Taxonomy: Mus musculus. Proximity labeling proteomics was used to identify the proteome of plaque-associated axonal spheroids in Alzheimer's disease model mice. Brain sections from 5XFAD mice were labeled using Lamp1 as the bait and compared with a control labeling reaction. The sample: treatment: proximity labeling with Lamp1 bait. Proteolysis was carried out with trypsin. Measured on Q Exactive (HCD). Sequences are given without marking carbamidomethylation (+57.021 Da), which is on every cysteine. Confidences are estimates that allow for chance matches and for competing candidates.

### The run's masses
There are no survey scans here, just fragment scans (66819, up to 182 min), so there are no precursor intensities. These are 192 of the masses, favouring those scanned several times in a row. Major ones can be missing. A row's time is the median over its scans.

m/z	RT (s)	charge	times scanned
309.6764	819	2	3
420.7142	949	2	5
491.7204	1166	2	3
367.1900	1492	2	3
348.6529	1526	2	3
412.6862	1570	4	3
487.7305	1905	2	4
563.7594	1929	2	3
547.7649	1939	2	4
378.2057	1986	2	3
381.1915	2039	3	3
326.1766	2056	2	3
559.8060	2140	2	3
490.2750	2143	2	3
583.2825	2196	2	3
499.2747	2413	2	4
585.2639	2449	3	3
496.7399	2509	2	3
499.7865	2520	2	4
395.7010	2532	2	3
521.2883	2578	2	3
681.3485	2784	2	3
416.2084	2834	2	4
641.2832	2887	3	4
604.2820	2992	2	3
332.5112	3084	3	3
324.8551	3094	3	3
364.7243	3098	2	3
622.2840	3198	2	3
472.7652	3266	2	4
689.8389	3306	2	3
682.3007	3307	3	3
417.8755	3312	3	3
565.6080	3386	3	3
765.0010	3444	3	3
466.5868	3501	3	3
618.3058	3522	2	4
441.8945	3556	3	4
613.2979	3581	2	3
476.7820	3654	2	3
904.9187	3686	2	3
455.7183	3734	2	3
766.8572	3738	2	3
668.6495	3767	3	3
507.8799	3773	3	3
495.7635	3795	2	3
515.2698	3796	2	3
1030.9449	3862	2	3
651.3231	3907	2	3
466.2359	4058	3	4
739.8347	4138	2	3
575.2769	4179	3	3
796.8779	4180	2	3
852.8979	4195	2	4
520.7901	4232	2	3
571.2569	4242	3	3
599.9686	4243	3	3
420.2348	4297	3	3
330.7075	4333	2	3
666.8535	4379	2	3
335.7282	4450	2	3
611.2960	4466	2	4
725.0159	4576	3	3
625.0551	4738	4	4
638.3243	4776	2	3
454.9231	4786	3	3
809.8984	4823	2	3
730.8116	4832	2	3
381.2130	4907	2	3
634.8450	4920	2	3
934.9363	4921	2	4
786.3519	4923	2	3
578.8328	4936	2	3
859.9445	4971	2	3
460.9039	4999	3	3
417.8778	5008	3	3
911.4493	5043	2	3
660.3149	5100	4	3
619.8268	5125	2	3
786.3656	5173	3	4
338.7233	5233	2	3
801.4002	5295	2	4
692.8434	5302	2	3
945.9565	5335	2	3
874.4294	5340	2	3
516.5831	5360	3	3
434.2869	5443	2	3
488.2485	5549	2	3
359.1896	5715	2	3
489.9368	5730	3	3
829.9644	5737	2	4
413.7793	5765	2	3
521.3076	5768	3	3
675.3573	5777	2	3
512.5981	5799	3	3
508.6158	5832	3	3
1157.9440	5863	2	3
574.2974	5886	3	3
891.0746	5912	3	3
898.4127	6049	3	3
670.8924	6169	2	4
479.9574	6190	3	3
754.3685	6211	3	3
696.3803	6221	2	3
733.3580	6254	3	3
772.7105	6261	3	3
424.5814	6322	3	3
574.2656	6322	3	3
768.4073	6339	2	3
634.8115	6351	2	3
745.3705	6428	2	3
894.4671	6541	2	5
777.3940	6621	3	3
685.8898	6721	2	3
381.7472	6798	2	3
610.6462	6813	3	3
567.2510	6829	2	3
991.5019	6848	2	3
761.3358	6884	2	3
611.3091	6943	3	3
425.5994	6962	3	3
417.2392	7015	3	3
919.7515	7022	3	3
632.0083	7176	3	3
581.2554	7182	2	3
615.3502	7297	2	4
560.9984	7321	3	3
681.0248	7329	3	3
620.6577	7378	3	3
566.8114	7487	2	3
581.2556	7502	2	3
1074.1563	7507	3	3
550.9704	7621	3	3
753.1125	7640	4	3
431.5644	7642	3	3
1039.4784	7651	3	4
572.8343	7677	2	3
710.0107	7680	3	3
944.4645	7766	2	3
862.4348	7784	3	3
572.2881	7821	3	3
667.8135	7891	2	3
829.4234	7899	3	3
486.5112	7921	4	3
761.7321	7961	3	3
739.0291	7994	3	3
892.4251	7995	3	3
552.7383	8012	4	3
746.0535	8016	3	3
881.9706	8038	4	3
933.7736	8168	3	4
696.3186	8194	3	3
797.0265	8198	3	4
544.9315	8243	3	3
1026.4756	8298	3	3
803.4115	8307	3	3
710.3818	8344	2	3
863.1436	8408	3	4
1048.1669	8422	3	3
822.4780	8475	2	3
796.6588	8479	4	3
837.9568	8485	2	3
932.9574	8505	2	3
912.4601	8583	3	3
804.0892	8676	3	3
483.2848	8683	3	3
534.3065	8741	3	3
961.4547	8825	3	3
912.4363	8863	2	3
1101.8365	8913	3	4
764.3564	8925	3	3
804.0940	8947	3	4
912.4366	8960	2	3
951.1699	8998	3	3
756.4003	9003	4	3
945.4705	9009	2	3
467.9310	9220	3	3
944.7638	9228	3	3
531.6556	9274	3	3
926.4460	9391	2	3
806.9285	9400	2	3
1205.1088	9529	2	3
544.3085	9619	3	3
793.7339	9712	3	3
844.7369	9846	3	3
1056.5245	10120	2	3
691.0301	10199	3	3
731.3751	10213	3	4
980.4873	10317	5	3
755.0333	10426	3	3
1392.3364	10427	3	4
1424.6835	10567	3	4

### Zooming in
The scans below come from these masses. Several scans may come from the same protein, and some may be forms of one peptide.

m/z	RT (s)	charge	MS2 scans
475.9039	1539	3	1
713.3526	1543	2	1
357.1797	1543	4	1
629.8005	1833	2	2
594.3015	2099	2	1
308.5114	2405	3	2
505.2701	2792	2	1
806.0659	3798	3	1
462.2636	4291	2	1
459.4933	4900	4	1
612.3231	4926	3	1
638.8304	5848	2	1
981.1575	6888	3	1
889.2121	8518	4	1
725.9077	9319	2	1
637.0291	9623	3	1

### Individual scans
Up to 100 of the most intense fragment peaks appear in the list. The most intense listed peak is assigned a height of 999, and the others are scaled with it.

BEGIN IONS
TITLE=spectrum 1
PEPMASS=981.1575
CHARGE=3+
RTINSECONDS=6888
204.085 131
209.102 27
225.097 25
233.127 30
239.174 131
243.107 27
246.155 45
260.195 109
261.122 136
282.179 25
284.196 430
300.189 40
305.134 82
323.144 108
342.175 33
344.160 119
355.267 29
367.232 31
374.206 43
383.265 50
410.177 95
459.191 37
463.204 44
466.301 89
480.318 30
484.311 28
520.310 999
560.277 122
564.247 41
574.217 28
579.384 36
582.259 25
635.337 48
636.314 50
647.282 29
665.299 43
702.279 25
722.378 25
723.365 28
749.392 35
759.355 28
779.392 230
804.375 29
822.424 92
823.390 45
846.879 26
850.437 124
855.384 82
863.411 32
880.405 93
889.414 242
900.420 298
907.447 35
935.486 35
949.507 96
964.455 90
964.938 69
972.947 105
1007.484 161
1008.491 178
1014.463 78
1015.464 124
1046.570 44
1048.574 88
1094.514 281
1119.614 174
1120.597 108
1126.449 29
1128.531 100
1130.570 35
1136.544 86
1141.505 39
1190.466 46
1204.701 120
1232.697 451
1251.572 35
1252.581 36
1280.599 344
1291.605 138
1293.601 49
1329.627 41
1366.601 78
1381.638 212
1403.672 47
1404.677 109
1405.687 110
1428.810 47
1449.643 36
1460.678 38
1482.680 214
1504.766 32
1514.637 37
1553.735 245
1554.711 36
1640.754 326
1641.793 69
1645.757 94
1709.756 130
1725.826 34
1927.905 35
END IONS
Possible identities:
* ALVVTIQEAHGLPVM(ox)DDQTQGSDPYIK, probability 0.99
Source protein: Synaptotagmin-11 (Syt11, Q9R0N3)
What each peak is: {"260.195": "y2", "520.310": "y4", "635.337": "y5", "722.378": "y6", "779.392": "y7", "907.447": "y8", "1008.491": "y9", "1136.544": "y10", "1251.572": "y11", "1366.601": "y12", "1709.756": "y15", "855.384": "y15++", "1329.627": "y24++", "284.196": "b3", "383.265": "b4", "484.311": "b5", "1119.614": "b11", "1232.697": "b12", "1428.810": "b14", "1449.643": "y13-CH4SO", "1645.757": "y15-CH4SO", "823.390": "y15-CH4SO++", "846.879": "y15-NH3++", "466.301": "b5-H2O", "579.384": "b6-H2O", "355.267": "a4", "1204.701": "a12", "282.179": "internal VVT-H2O", "300.189": "internal VVT", "344.160": "internal PVM(ox)", "367.232": "internal GLPV", "374.206": "internal PYI", "459.191": "internal PVM(ox)D", "574.217": "internal PVM(ox)DD", "1252.581": "y11 iso1"}
Likely co-fragmented peptide: NAHSATTWSGQYVGGAEAR, charge 2, m/z 981.96; its peaks: y2 246.155, b3 323.144, b4 410.177, y6 560.277, b6 582.259, y10 1007.484, y11 1094.514, y12 1280.599, y13 1381.638, y14 1482.680, y15 1553.735, y16 1640.754

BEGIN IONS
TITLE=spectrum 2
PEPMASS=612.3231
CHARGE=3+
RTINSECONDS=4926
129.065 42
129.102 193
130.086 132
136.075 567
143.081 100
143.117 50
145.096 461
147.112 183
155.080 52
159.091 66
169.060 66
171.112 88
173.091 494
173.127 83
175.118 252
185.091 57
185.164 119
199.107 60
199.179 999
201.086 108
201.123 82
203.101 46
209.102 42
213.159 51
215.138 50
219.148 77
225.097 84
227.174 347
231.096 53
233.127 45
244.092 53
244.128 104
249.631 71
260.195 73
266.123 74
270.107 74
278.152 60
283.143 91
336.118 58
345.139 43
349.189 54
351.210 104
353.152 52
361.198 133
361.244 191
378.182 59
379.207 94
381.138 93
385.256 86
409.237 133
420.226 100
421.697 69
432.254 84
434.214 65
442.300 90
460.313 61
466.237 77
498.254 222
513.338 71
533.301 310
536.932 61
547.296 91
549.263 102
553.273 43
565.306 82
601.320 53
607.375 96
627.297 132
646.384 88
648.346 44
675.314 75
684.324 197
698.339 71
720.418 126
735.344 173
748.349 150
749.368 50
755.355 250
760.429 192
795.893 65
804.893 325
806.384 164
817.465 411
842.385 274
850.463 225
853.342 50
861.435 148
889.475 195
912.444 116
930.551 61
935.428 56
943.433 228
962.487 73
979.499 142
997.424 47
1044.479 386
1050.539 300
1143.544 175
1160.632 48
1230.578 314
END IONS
Possible identities:
* LILGAHSVTTSGAEHWR, probability 0.99
Source protein: Synaptotagmin-11 (Syt11, Q9R0N3)
What each peak is: {"175.118": "y1", "361.198": "y2", "498.254": "y3", "249.631": "y3++", "627.297": "y4", "698.339": "y5", "755.355": "y6", "378.182": "y6++", "842.385": "y7", "421.697": "y7++", "943.433": "y8", "1044.479": "y9", "1143.544": "y10", "1230.578": "y11", "684.324": "y12++", "748.349": "y14++", "804.893": "y15++", "536.932": "y15+++", "861.435": "y16++", "227.174": "b2", "675.314": "y12-H2O++", "795.893": "y15-H2O++", "199.179": "a2", "266.123": "internal GAH", "345.139": "internal SGAE", "353.152": "internal GAHS", "379.207": "internal LGAH", "159.091": "imm. W"}
Likely co-fragmented peptide: EGTEAWEAAMK, charge 2, m/z 611.77; its peaks: y1 147.112, y2 278.152, y3 349.189, y4 420.226, y5 549.263, y6 735.344, y7 806.384, y8 935.428

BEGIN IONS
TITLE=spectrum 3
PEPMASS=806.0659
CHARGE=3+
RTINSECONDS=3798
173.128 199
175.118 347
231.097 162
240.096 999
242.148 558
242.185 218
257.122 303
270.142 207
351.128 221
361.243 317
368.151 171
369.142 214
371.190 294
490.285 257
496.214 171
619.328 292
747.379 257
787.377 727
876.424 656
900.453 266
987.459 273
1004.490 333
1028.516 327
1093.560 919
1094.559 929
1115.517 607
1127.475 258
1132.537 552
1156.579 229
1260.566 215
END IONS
Possible identities:
* LKEAEESLQQQQQEQEETLK, probability 0.99
Source protein: GRIP1-associated protein 1 (Gripap1, Q8VD04)
What each peak is: {"361.243": "y3", "490.285": "y4", "619.328": "y5", "747.379": "y6", "876.424": "y7", "1004.490": "y8", "1132.537": "y9", "242.185": "b2", "787.377": "b7", "900.453": "b8", "1028.516": "b9", "1156.579": "b10", "987.459": "y8-NH3", "1115.517": "y9-NH3", "231.097": "internal ET", "242.148": "internal LQ", "257.122": "internal QQ"}

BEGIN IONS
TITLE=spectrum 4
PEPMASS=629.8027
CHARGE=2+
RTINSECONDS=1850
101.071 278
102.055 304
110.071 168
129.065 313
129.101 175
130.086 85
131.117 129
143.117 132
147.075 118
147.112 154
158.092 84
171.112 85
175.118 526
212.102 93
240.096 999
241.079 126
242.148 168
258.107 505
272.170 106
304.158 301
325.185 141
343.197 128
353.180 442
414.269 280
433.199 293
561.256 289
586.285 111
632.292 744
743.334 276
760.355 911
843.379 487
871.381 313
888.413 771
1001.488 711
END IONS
Possible identities:
* EQLQQAQEER, probability 0.99
Source protein: GRIP1-associated protein 1 (Gripap1, Q8VD04)
What each peak is: {"175.118": "y1", "304.158": "y2", "433.199": "y3", "561.256": "y4", "632.292": "y5", "760.355": "y6", "888.413": "y7", "1001.488": "y8", "258.107": "b2", "158.092": "y1-NH3", "743.334": "y6-NH3", "871.381": "y7-NH3", "240.096": "b2-H2O", "241.079": "b2-NH3", "353.180": "b3-H2O", "102.055": "a1", "343.197": "a3", "242.148": "internal QL", "101.071": "imm. Q"}

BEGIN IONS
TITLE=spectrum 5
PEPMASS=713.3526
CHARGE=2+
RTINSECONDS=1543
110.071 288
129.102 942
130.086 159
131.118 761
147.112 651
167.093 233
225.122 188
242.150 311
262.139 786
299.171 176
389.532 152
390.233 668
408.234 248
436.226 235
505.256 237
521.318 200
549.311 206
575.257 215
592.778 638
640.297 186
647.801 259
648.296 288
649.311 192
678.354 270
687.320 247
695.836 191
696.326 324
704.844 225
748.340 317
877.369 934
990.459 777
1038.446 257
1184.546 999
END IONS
Possible identities:
* LQGHLENEDKDK, probability 0.99
Source protein: Biotin--protein ligase (Hlcs, Q920N2)
What each peak is: {"147.112": "y1", "262.139": "y2", "390.233": "y3", "505.256": "y4", "748.340": "y6", "877.369": "y7", "990.459": "y8", "1184.546": "y10", "592.778": "y10++", "242.150": "b2", "299.171": "b3", "436.226": "b4", "549.311": "b5", "678.354": "b6", "640.297": "b11++", "129.102": "y1-H2O", "130.086": "y1-NH3", "647.801": "y11-H2O++", "648.296": "y11-NH3++", "225.122": "b2-NH3", "408.234": "a4", "521.318": "a5", "704.844": "parent-NH3++", "110.071": "imm. H"}

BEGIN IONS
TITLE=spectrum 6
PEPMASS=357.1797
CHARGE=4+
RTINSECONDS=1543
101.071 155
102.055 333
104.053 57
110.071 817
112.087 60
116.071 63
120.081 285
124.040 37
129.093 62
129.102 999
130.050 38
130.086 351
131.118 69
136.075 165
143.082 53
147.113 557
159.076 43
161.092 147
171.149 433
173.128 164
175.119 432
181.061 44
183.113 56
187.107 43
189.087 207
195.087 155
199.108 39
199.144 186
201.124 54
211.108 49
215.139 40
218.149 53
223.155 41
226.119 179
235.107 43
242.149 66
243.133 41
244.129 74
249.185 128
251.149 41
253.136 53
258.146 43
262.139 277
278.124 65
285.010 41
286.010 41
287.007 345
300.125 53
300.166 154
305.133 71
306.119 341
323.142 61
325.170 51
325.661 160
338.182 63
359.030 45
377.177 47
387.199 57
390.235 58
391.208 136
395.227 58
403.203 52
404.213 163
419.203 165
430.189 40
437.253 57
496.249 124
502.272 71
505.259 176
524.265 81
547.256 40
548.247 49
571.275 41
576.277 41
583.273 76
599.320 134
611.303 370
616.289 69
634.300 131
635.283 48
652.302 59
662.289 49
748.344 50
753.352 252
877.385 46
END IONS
Same neutral mass as scan 5, at another charge and at about the same time. Shared peaks include that scan's b2, y1, y2, y3, y4, y6 and y7.
Possible identities:
* LQGHLENEDKDK, probability 0.99
Source protein: Biotin--protein ligase (Hlcs, Q920N2)
What each peak is: {"147.113": "y1", "262.139": "y2", "390.235": "y3", "505.259": "y4", "253.136": "y4++", "634.300": "y5", "748.344": "y6", "877.385": "y7", "242.149": "b2", "129.102": "y1-H2O", "130.086": "y1-NH3", "244.129": "y2-H2O", "187.107": "y3-NH3++", "616.289": "y5-H2O", "430.189": "y7-H2O++", "419.203": "b4-NH3", "323.142": "internal QGH", "101.071": "imm. Q", "102.055": "imm. E", "110.071": "imm. H"}

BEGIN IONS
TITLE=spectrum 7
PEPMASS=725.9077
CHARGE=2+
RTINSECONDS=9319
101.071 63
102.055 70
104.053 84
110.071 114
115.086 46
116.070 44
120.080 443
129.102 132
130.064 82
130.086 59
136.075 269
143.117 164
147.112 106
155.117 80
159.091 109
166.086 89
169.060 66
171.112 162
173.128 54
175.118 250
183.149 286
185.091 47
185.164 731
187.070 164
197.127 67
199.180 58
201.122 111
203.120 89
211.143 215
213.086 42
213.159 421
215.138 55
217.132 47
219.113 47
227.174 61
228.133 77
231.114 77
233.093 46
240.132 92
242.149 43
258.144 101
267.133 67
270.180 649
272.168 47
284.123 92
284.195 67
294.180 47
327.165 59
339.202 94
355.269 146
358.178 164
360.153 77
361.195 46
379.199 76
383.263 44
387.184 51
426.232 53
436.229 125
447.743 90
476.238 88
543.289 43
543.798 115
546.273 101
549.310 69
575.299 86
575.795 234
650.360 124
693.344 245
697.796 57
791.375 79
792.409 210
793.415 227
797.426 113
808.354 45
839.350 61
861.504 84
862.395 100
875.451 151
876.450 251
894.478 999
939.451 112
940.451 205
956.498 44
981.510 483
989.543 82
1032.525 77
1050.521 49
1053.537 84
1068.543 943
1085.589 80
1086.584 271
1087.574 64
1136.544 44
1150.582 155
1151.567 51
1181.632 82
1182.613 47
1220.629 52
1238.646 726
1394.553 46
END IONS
Possible identities:
* VLGLSSPFTLGGFR, probability 0.99
Source protein: Biotin--protein ligase (Hlcs, Q920N2)
What each peak is: {"175.118": "y1", "436.229": "y4", "549.310": "y5", "650.360": "y6", "797.426": "y7", "894.478": "y8", "447.743": "y8++", "981.510": "y9", "1068.543": "y10", "1181.632": "y11", "1238.646": "y12", "213.159": "b2", "270.180": "b3", "383.263": "b4", "1220.629": "y12-H2O", "185.164": "a2", "355.269": "a4", "143.117": "internal LG-CO", "171.112": "internal LG", "173.128": "internal LS-CO", "185.091": "internal SP", "197.127": "internal TL-H2O", "201.122": "internal LS", "215.138": "internal TL", "228.133": "internal LGG", "240.132": "internal GLS-H2O", "258.144": "internal GLS", "284.195": "internal LGL", "120.080": "imm. F"}
Likely co-fragmented peptide: EGLPLM(ox)VFANWR, charge 2, m/z 724.87; its peaks: b2 187.070, y2 361.195, y4 546.273, y5 693.344, y6 792.409, y7 939.451

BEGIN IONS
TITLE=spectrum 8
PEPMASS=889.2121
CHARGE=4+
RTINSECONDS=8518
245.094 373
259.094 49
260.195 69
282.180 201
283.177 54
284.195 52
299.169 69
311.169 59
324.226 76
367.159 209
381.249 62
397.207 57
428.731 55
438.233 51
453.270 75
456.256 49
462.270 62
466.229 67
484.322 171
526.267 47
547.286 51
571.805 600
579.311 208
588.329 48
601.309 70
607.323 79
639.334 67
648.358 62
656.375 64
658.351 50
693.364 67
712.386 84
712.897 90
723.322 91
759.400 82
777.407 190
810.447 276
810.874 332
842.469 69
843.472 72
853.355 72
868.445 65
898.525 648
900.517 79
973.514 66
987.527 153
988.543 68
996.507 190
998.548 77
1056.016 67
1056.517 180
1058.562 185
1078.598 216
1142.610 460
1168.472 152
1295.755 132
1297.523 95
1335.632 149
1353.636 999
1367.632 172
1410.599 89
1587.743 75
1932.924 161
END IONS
Possible identities:
* EAVRPSAVGEGQGDPPGDVLPTPLAPM(ox)PLAEVELK as its M+1 isotope, probability 0.85
* none of these, probability 0.15
Source protein: GRIP1-associated protein 1 (Gripap1, Q8VD04)
What each peak is: {"260.195": "y2", "898.525": "y8", "1142.610": "y10", "571.805": "y10++", "607.323": "y11++", "712.386": "y13++", "456.256": "b4", "810.447": "b8", "996.507": "b10", "1353.636": "b14", "693.364": "b7-H2O", "397.207": "b8-NH3++", "1335.632": "b14-H2O", "1587.743": "b17-NH3", "1056.517": "b22-H2O++", "245.094": "internal PM(ox)", "282.180": "internal PLA", "367.159": "internal GDPP", "466.229": "internal PPGDV", "526.267": "internal PLAPM(ox)", "579.311": "internal PPGDVL", "639.334": "internal PLAEVE"}

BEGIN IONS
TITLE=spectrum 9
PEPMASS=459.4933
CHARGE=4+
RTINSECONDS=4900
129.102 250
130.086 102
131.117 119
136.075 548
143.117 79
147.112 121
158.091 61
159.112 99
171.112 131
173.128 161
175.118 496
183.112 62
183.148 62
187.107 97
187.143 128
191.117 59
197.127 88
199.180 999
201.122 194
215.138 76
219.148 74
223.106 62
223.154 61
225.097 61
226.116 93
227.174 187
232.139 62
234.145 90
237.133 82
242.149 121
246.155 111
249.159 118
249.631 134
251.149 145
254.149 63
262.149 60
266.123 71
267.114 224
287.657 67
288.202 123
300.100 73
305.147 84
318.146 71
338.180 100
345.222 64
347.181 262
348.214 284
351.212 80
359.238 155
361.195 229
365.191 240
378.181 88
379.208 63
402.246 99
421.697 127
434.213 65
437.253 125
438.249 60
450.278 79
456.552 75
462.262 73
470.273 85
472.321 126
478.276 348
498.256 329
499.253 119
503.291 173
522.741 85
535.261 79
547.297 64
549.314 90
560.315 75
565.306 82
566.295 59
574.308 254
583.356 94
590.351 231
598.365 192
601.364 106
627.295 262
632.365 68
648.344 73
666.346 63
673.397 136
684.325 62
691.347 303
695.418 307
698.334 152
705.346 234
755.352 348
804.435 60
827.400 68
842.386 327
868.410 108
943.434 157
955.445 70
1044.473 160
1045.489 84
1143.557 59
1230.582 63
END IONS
Same neutral mass as scan 2, at another charge and at about the same time. Recurring here: scan 2's y6++, y7, y7++, y8, y9, y10, y11 and y12++.
Possible identities:
* LILGAHSVTTSGAEHWR, probability 0.99
Source protein: Synaptotagmin-11 (Syt11, Q9R0N3)
What each peak is: {"175.118": "y1", "361.195": "y2", "498.256": "y3", "249.631": "y3++", "627.295": "y4", "698.334": "y5", "755.352": "y6", "378.181": "y6++", "842.386": "y7", "421.697": "y7++", "943.434": "y8", "1044.473": "y9", "522.741": "y9++", "1143.557": "y10", "1230.582": "y11", "684.325": "y12++", "456.552": "y12+++", "227.174": "b2", "158.091": "y1-NH3", "305.147": "y4-H2O++", "560.315": "b12-H2O++", "199.180": "a2", "242.149": "internal LGA", "266.123": "internal GAH", "379.208": "internal LGAH"}

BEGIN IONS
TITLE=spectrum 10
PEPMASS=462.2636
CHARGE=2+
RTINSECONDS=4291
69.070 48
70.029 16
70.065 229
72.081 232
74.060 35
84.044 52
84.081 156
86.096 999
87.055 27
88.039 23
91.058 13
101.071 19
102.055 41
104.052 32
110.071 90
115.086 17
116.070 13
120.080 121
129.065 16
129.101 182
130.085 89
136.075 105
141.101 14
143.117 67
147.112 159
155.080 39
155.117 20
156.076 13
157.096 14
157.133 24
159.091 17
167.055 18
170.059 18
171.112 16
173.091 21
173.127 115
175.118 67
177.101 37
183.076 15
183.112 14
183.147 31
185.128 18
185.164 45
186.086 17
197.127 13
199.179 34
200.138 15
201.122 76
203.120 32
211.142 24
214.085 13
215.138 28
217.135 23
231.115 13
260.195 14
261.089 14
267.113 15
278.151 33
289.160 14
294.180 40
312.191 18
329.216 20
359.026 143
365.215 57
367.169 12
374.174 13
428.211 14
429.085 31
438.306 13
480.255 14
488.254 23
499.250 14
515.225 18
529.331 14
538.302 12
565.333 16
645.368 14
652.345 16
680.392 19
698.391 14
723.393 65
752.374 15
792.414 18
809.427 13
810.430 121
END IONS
Possible identities:
* ISGTSIAFK, probability 0.99
Source protein: MAP/microtubule affinity-regulating kinase 3 (Mark3, A0A1Y7VNZ6) (or a close relative)
What each peak is: {"147.112": "y1", "294.180": "y2", "365.215": "y3", "565.333": "y5", "723.393": "y7", "810.430": "y8", "201.122": "b2", "129.101": "y1-H2O", "130.085": "y1-NH3", "792.414": "y8-H2O", "183.112": "b2-H2O", "428.211": "b5-H2O", "173.127": "a2", "157.133": "internal IA-CO", "185.128": "internal IA", "74.060": "imm. T", "84.081": "imm. K-NH3", "86.096": "imm. L/I", "120.080": "imm. F"}

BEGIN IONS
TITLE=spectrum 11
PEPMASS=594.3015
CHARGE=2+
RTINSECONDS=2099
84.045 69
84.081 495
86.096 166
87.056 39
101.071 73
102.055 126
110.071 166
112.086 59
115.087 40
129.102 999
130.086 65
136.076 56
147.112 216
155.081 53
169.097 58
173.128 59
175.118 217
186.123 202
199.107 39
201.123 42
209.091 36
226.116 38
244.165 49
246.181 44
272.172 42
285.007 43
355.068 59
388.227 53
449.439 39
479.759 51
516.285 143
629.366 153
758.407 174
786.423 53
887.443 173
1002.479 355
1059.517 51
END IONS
Possible identities:
* GKDEELQNVR, probability 0.90
Source protein: GRIP1-associated protein 1 (Gripap1, Q8VD04)
What each peak is: {"175.118": "y1", "388.227": "y3", "516.285": "y4", "629.366": "y5", "758.407": "y6", "887.443": "y7", "1002.479": "y8", "186.123": "b2", "169.097": "b2-NH3", "84.045": "imm. E-H2O", "84.081": "imm. K-NH3", "86.096": "imm. L/I", "87.056": "imm. N", "101.071": "imm. Q", "102.055": "imm. E", "112.086": "imm. R-NH3"}

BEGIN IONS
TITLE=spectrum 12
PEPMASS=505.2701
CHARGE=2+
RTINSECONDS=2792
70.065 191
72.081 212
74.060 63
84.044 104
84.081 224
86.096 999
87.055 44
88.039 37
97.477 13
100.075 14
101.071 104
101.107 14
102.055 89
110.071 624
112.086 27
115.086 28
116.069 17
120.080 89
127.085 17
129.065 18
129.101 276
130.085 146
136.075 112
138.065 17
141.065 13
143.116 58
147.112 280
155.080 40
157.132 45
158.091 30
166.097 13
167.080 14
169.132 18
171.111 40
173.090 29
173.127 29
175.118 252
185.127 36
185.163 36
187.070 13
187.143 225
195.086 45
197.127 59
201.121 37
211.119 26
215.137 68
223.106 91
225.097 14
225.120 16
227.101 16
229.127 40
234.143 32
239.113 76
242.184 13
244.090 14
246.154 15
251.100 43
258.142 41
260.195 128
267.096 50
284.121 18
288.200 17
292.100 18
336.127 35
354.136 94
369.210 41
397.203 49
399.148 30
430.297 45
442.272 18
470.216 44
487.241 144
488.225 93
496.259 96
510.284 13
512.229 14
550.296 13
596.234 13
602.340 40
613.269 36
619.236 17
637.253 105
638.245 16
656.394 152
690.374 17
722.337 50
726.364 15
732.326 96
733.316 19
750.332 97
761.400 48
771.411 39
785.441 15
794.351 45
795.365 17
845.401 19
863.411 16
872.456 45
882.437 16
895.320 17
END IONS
Possible identities:
* HTDPEGIIK, probability 0.99
Source protein: Biotin--protein ligase (Hlcs, Q920N2)
What each peak is: {"147.112": "y1", "260.195": "y2", "430.297": "y4", "656.394": "y6", "771.411": "y7", "872.456": "y8", "239.113": "b2", "354.136": "b3", "637.253": "b6", "750.332": "b7", "863.411": "b8", "129.101": "y1-H2O", "130.085": "y1-NH3", "242.184": "y2-H2O", "336.127": "b3-H2O", "619.236": "b6-H2O", "732.326": "b7-H2O", "845.401": "b8-H2O", "211.119": "a2", "722.337": "a7", "496.259": "parent-H2O++", "143.116": "internal GI-CO", "171.111": "internal GI", "187.070": "internal EG", "227.101": "internal PE", "284.121": "internal PEG", "397.203": "internal PEGI", "399.148": "internal DPEG", "510.284": "internal PEGII", "70.065": "imm. P", "74.060": "imm. T", "84.044": "imm. E-H2O", "84.081": "imm. K-NH3", "86.096": "imm. L/I", "88.039": "imm. D", "101.107": "imm. K", "102.055": "imm. E", "110.071": "imm. H"}

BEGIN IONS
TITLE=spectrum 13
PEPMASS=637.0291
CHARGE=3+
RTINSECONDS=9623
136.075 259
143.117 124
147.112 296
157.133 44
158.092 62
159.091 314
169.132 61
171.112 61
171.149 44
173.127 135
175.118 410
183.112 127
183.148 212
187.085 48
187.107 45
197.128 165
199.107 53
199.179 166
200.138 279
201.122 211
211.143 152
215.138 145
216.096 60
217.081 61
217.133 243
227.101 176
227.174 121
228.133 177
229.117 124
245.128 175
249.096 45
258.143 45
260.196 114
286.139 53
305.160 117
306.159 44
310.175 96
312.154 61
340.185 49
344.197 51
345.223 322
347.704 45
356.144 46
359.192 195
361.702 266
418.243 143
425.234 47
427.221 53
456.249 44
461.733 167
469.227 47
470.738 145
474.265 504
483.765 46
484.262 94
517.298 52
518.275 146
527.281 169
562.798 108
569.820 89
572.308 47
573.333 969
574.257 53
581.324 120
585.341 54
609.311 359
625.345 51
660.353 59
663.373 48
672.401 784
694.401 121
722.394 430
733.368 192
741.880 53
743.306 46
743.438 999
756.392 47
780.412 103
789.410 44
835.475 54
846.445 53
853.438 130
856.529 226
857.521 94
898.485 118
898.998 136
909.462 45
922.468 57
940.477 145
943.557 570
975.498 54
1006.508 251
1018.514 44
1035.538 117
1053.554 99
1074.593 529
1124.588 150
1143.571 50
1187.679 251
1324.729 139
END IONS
Possible identities:
* IPFVQHLMSLAVVEAVR, probability 0.99
Source protein: Biotin--protein ligase (Hlcs, Q920N2)
What each peak is: {"175.118": "y1", "345.223": "y3", "474.265": "y4", "573.333": "y5", "672.401": "y6", "743.438": "y7", "856.529": "y8", "943.557": "y9", "1074.593": "y10", "1187.679": "y11", "1324.729": "y12", "898.485": "y16++", "211.143": "b2", "585.341": "b5", "722.394": "b6", "361.702": "b6++", "835.475": "b7", "418.243": "b7++", "483.765": "b8++", "1053.554": "b9", "527.281": "b9++", "158.092": "y1-NH3", "456.249": "y4-H2O", "1035.538": "b9-H2O", "518.275": "b9-H2O++", "660.353": "b12-NH3++", "183.148": "a2", "694.401": "a6", "143.117": "internal AV-CO", "171.112": "internal AV", "173.127": "internal SL-CO", "183.112": "internal SL-H2O", "200.138": "internal VQ-CO", "201.122": "internal SL", "217.133": "internal PF-CO", "228.133": "internal VQ", "229.117": "internal VE", "245.128": "internal PF", "344.197": "internal PFV", "609.311": "internal PFVQH"}

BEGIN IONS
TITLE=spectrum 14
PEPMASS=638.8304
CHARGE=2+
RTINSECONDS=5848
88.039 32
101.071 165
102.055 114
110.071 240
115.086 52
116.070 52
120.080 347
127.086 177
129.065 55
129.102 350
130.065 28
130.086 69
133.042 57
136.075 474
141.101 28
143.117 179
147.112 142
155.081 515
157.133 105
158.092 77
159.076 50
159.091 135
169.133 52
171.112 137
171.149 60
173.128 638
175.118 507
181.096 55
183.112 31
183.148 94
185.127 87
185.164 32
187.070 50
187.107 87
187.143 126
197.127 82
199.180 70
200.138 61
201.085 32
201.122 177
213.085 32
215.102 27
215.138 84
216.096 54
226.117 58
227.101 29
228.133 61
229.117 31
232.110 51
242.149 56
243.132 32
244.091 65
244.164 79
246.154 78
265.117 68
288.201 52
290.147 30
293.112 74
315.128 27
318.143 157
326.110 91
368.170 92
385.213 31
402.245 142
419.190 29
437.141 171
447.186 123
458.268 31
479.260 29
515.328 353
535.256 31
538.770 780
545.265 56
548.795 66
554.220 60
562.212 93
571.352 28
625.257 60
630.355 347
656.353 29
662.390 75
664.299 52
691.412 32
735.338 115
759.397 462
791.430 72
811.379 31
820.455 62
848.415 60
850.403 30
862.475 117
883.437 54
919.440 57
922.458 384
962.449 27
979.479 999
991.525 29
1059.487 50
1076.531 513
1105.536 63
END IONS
Possible identities:
* SIPGYEDINLR, probability 0.99
Source protein: Biotin--protein ligase (Hlcs, Q920N2)
What each peak is: {"175.118": "y1", "288.201": "y2", "402.245": "y3", "515.328": "y4", "630.355": "y5", "759.397": "y6", "922.458": "y7", "979.479": "y8", "1076.531": "y9", "538.770": "y9++", "201.122": "b2", "158.092": "y1-NH3", "962.449": "y8-NH3", "183.112": "b2-H2O", "173.128": "a2", "127.086": "internal PG-CO", "155.081": "internal PG", "200.138": "internal IN-CO", "228.133": "internal IN", "229.117": "internal DI", "265.117": "internal YE-CO", "293.112": "internal YE", "318.143": "internal PGY", "447.186": "internal PGYE", "562.212": "internal PGYED", "88.039": "imm. D", "102.055": "imm. E", "136.075": "imm. Y"}

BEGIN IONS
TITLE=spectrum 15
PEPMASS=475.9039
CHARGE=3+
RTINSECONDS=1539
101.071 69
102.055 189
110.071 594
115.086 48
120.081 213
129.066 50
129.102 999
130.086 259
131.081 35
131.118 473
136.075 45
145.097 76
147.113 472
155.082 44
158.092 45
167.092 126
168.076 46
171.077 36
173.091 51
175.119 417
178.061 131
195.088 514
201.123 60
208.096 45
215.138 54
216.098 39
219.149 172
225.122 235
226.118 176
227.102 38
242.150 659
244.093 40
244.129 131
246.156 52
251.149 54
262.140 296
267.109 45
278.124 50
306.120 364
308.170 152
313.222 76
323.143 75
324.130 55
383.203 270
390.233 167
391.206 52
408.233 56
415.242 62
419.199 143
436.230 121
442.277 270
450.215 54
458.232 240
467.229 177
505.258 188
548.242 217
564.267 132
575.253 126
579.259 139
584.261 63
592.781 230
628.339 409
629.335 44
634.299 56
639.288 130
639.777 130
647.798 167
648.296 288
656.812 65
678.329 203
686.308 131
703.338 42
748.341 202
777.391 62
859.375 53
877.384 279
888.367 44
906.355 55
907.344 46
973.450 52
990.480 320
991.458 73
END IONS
Same neutral mass as scan 6, in a different charge state and at about the same time. Recurring here: scan 6's b2, y1, y2, y3, y4, y5, y6 and y7.
Possible identities:
* LQGHLENEDKDK, probability 0.99
Source protein: Biotin--protein ligase (Hlcs, Q920N2)
What each peak is: {"147.113": "y1", "262.140": "y2", "390.233": "y3", "505.258": "y4", "634.299": "y5", "748.341": "y6", "877.384": "y7", "990.480": "y8", "564.267": "y9++", "592.781": "y10++", "656.812": "y11++", "242.150": "b2", "436.230": "b4", "129.102": "y1-H2O", "130.086": "y1-NH3", "244.129": "y2-H2O", "859.375": "y7-H2O", "973.450": "y8-NH3", "584.261": "y10-NH3++", "647.798": "y11-H2O++", "648.296": "y11-NH3++", "225.122": "b2-NH3", "419.199": "b4-NH3", "408.233": "a4", "308.170": "internal GHL", "323.143": "internal QGH", "101.071": "imm. Q", "102.055": "imm. E", "110.071": "imm. H"}

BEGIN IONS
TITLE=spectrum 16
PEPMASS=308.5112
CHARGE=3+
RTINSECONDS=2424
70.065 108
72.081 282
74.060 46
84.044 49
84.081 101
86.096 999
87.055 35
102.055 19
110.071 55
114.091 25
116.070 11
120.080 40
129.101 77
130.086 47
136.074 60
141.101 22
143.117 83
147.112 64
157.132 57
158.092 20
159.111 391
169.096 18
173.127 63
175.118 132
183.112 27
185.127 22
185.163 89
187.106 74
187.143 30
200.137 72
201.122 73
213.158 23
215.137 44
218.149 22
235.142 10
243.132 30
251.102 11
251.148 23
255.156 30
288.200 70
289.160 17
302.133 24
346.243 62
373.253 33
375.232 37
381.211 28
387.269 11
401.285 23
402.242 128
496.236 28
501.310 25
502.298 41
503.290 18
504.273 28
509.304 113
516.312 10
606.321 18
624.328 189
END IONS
Possible identities:
* ISGTSIAFK, probability 0.25
* none of these, probability 0.75
Source protein: MAP/microtubule affinity-regulating kinase 3 (Mark3, A0A1Y7VNZ6) (or a close relative), if the peptide is right
What each peak is: {"147.112": "y1", "74.060": "y1++", "183.112": "y3++", "201.122": "b2", "129.101": "y1-H2O", "130.086": "y1-NH3", "173.127": "a2", "84.081": "imm. K-NH3", "86.096": "imm. L/I", "120.080": "imm. F"}

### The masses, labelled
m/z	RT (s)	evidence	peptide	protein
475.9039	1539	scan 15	LQGHLENEDKDK	Hlcs
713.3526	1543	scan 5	LQGHLENEDKDK	Hlcs
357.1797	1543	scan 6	LQGHLENEDKDK	Hlcs
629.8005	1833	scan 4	EQLQQAQEER	Gripap1
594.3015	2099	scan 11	GKDEELQNVR	Gripap1
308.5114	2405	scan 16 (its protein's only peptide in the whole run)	ISGTSIAFK (only a guess)	Mark3 (or a close relative), if the peptide is right (rests on one peptide)
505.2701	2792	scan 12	HTDPEGIIK	Hlcs
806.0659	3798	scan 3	LKEAEESLQQQQQEQEETLK	Gripap1
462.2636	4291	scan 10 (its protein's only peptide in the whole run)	ISGTSIAFK	Mark3 (or a close relative) (rests on one peptide)
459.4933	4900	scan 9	LILGAHSVTTSGAEHWR	Syt11
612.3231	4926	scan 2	LILGAHSVTTSGAEHWR	Syt11
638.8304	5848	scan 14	SIPGYEDINLR	Hlcs
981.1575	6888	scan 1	ALVVTIQEAHGLPVM(ox)DDQTQGSDPYIK	Syt11
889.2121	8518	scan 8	EAVRPSAVGEGQGDPPGDVLPTPLAPM(ox)PLAEVELK as its M+1 isotope	Gripap1
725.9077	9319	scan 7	VLGLSSPFTLGGFR	Hlcs
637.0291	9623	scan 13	IPFVQHLMSLAVVEAVR	Hlcs

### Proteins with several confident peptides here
- Scans 1, 2 and 9: 2 peptides of Synaptotagmin-11 (Syt11, Q9R0N3). These scans cover residues 172-198 and 395-411 of its 430 residues.
- Scans 3, 4, 8 and 11: 4 peptides of GRIP1-associated protein 1 (Gripap1, Q8VD04). These scans cover residues 157-191, 494-513 and 525-544 of its 806 residues.
- Scans 5, 6, 7, 12, 13, 14 and 15: 5 peptides of Biotin--protein ligase (Hlcs, Q920N2). These scans cover residues 242-255, 299-310, 402-410 and 534-561 of its 722 residues.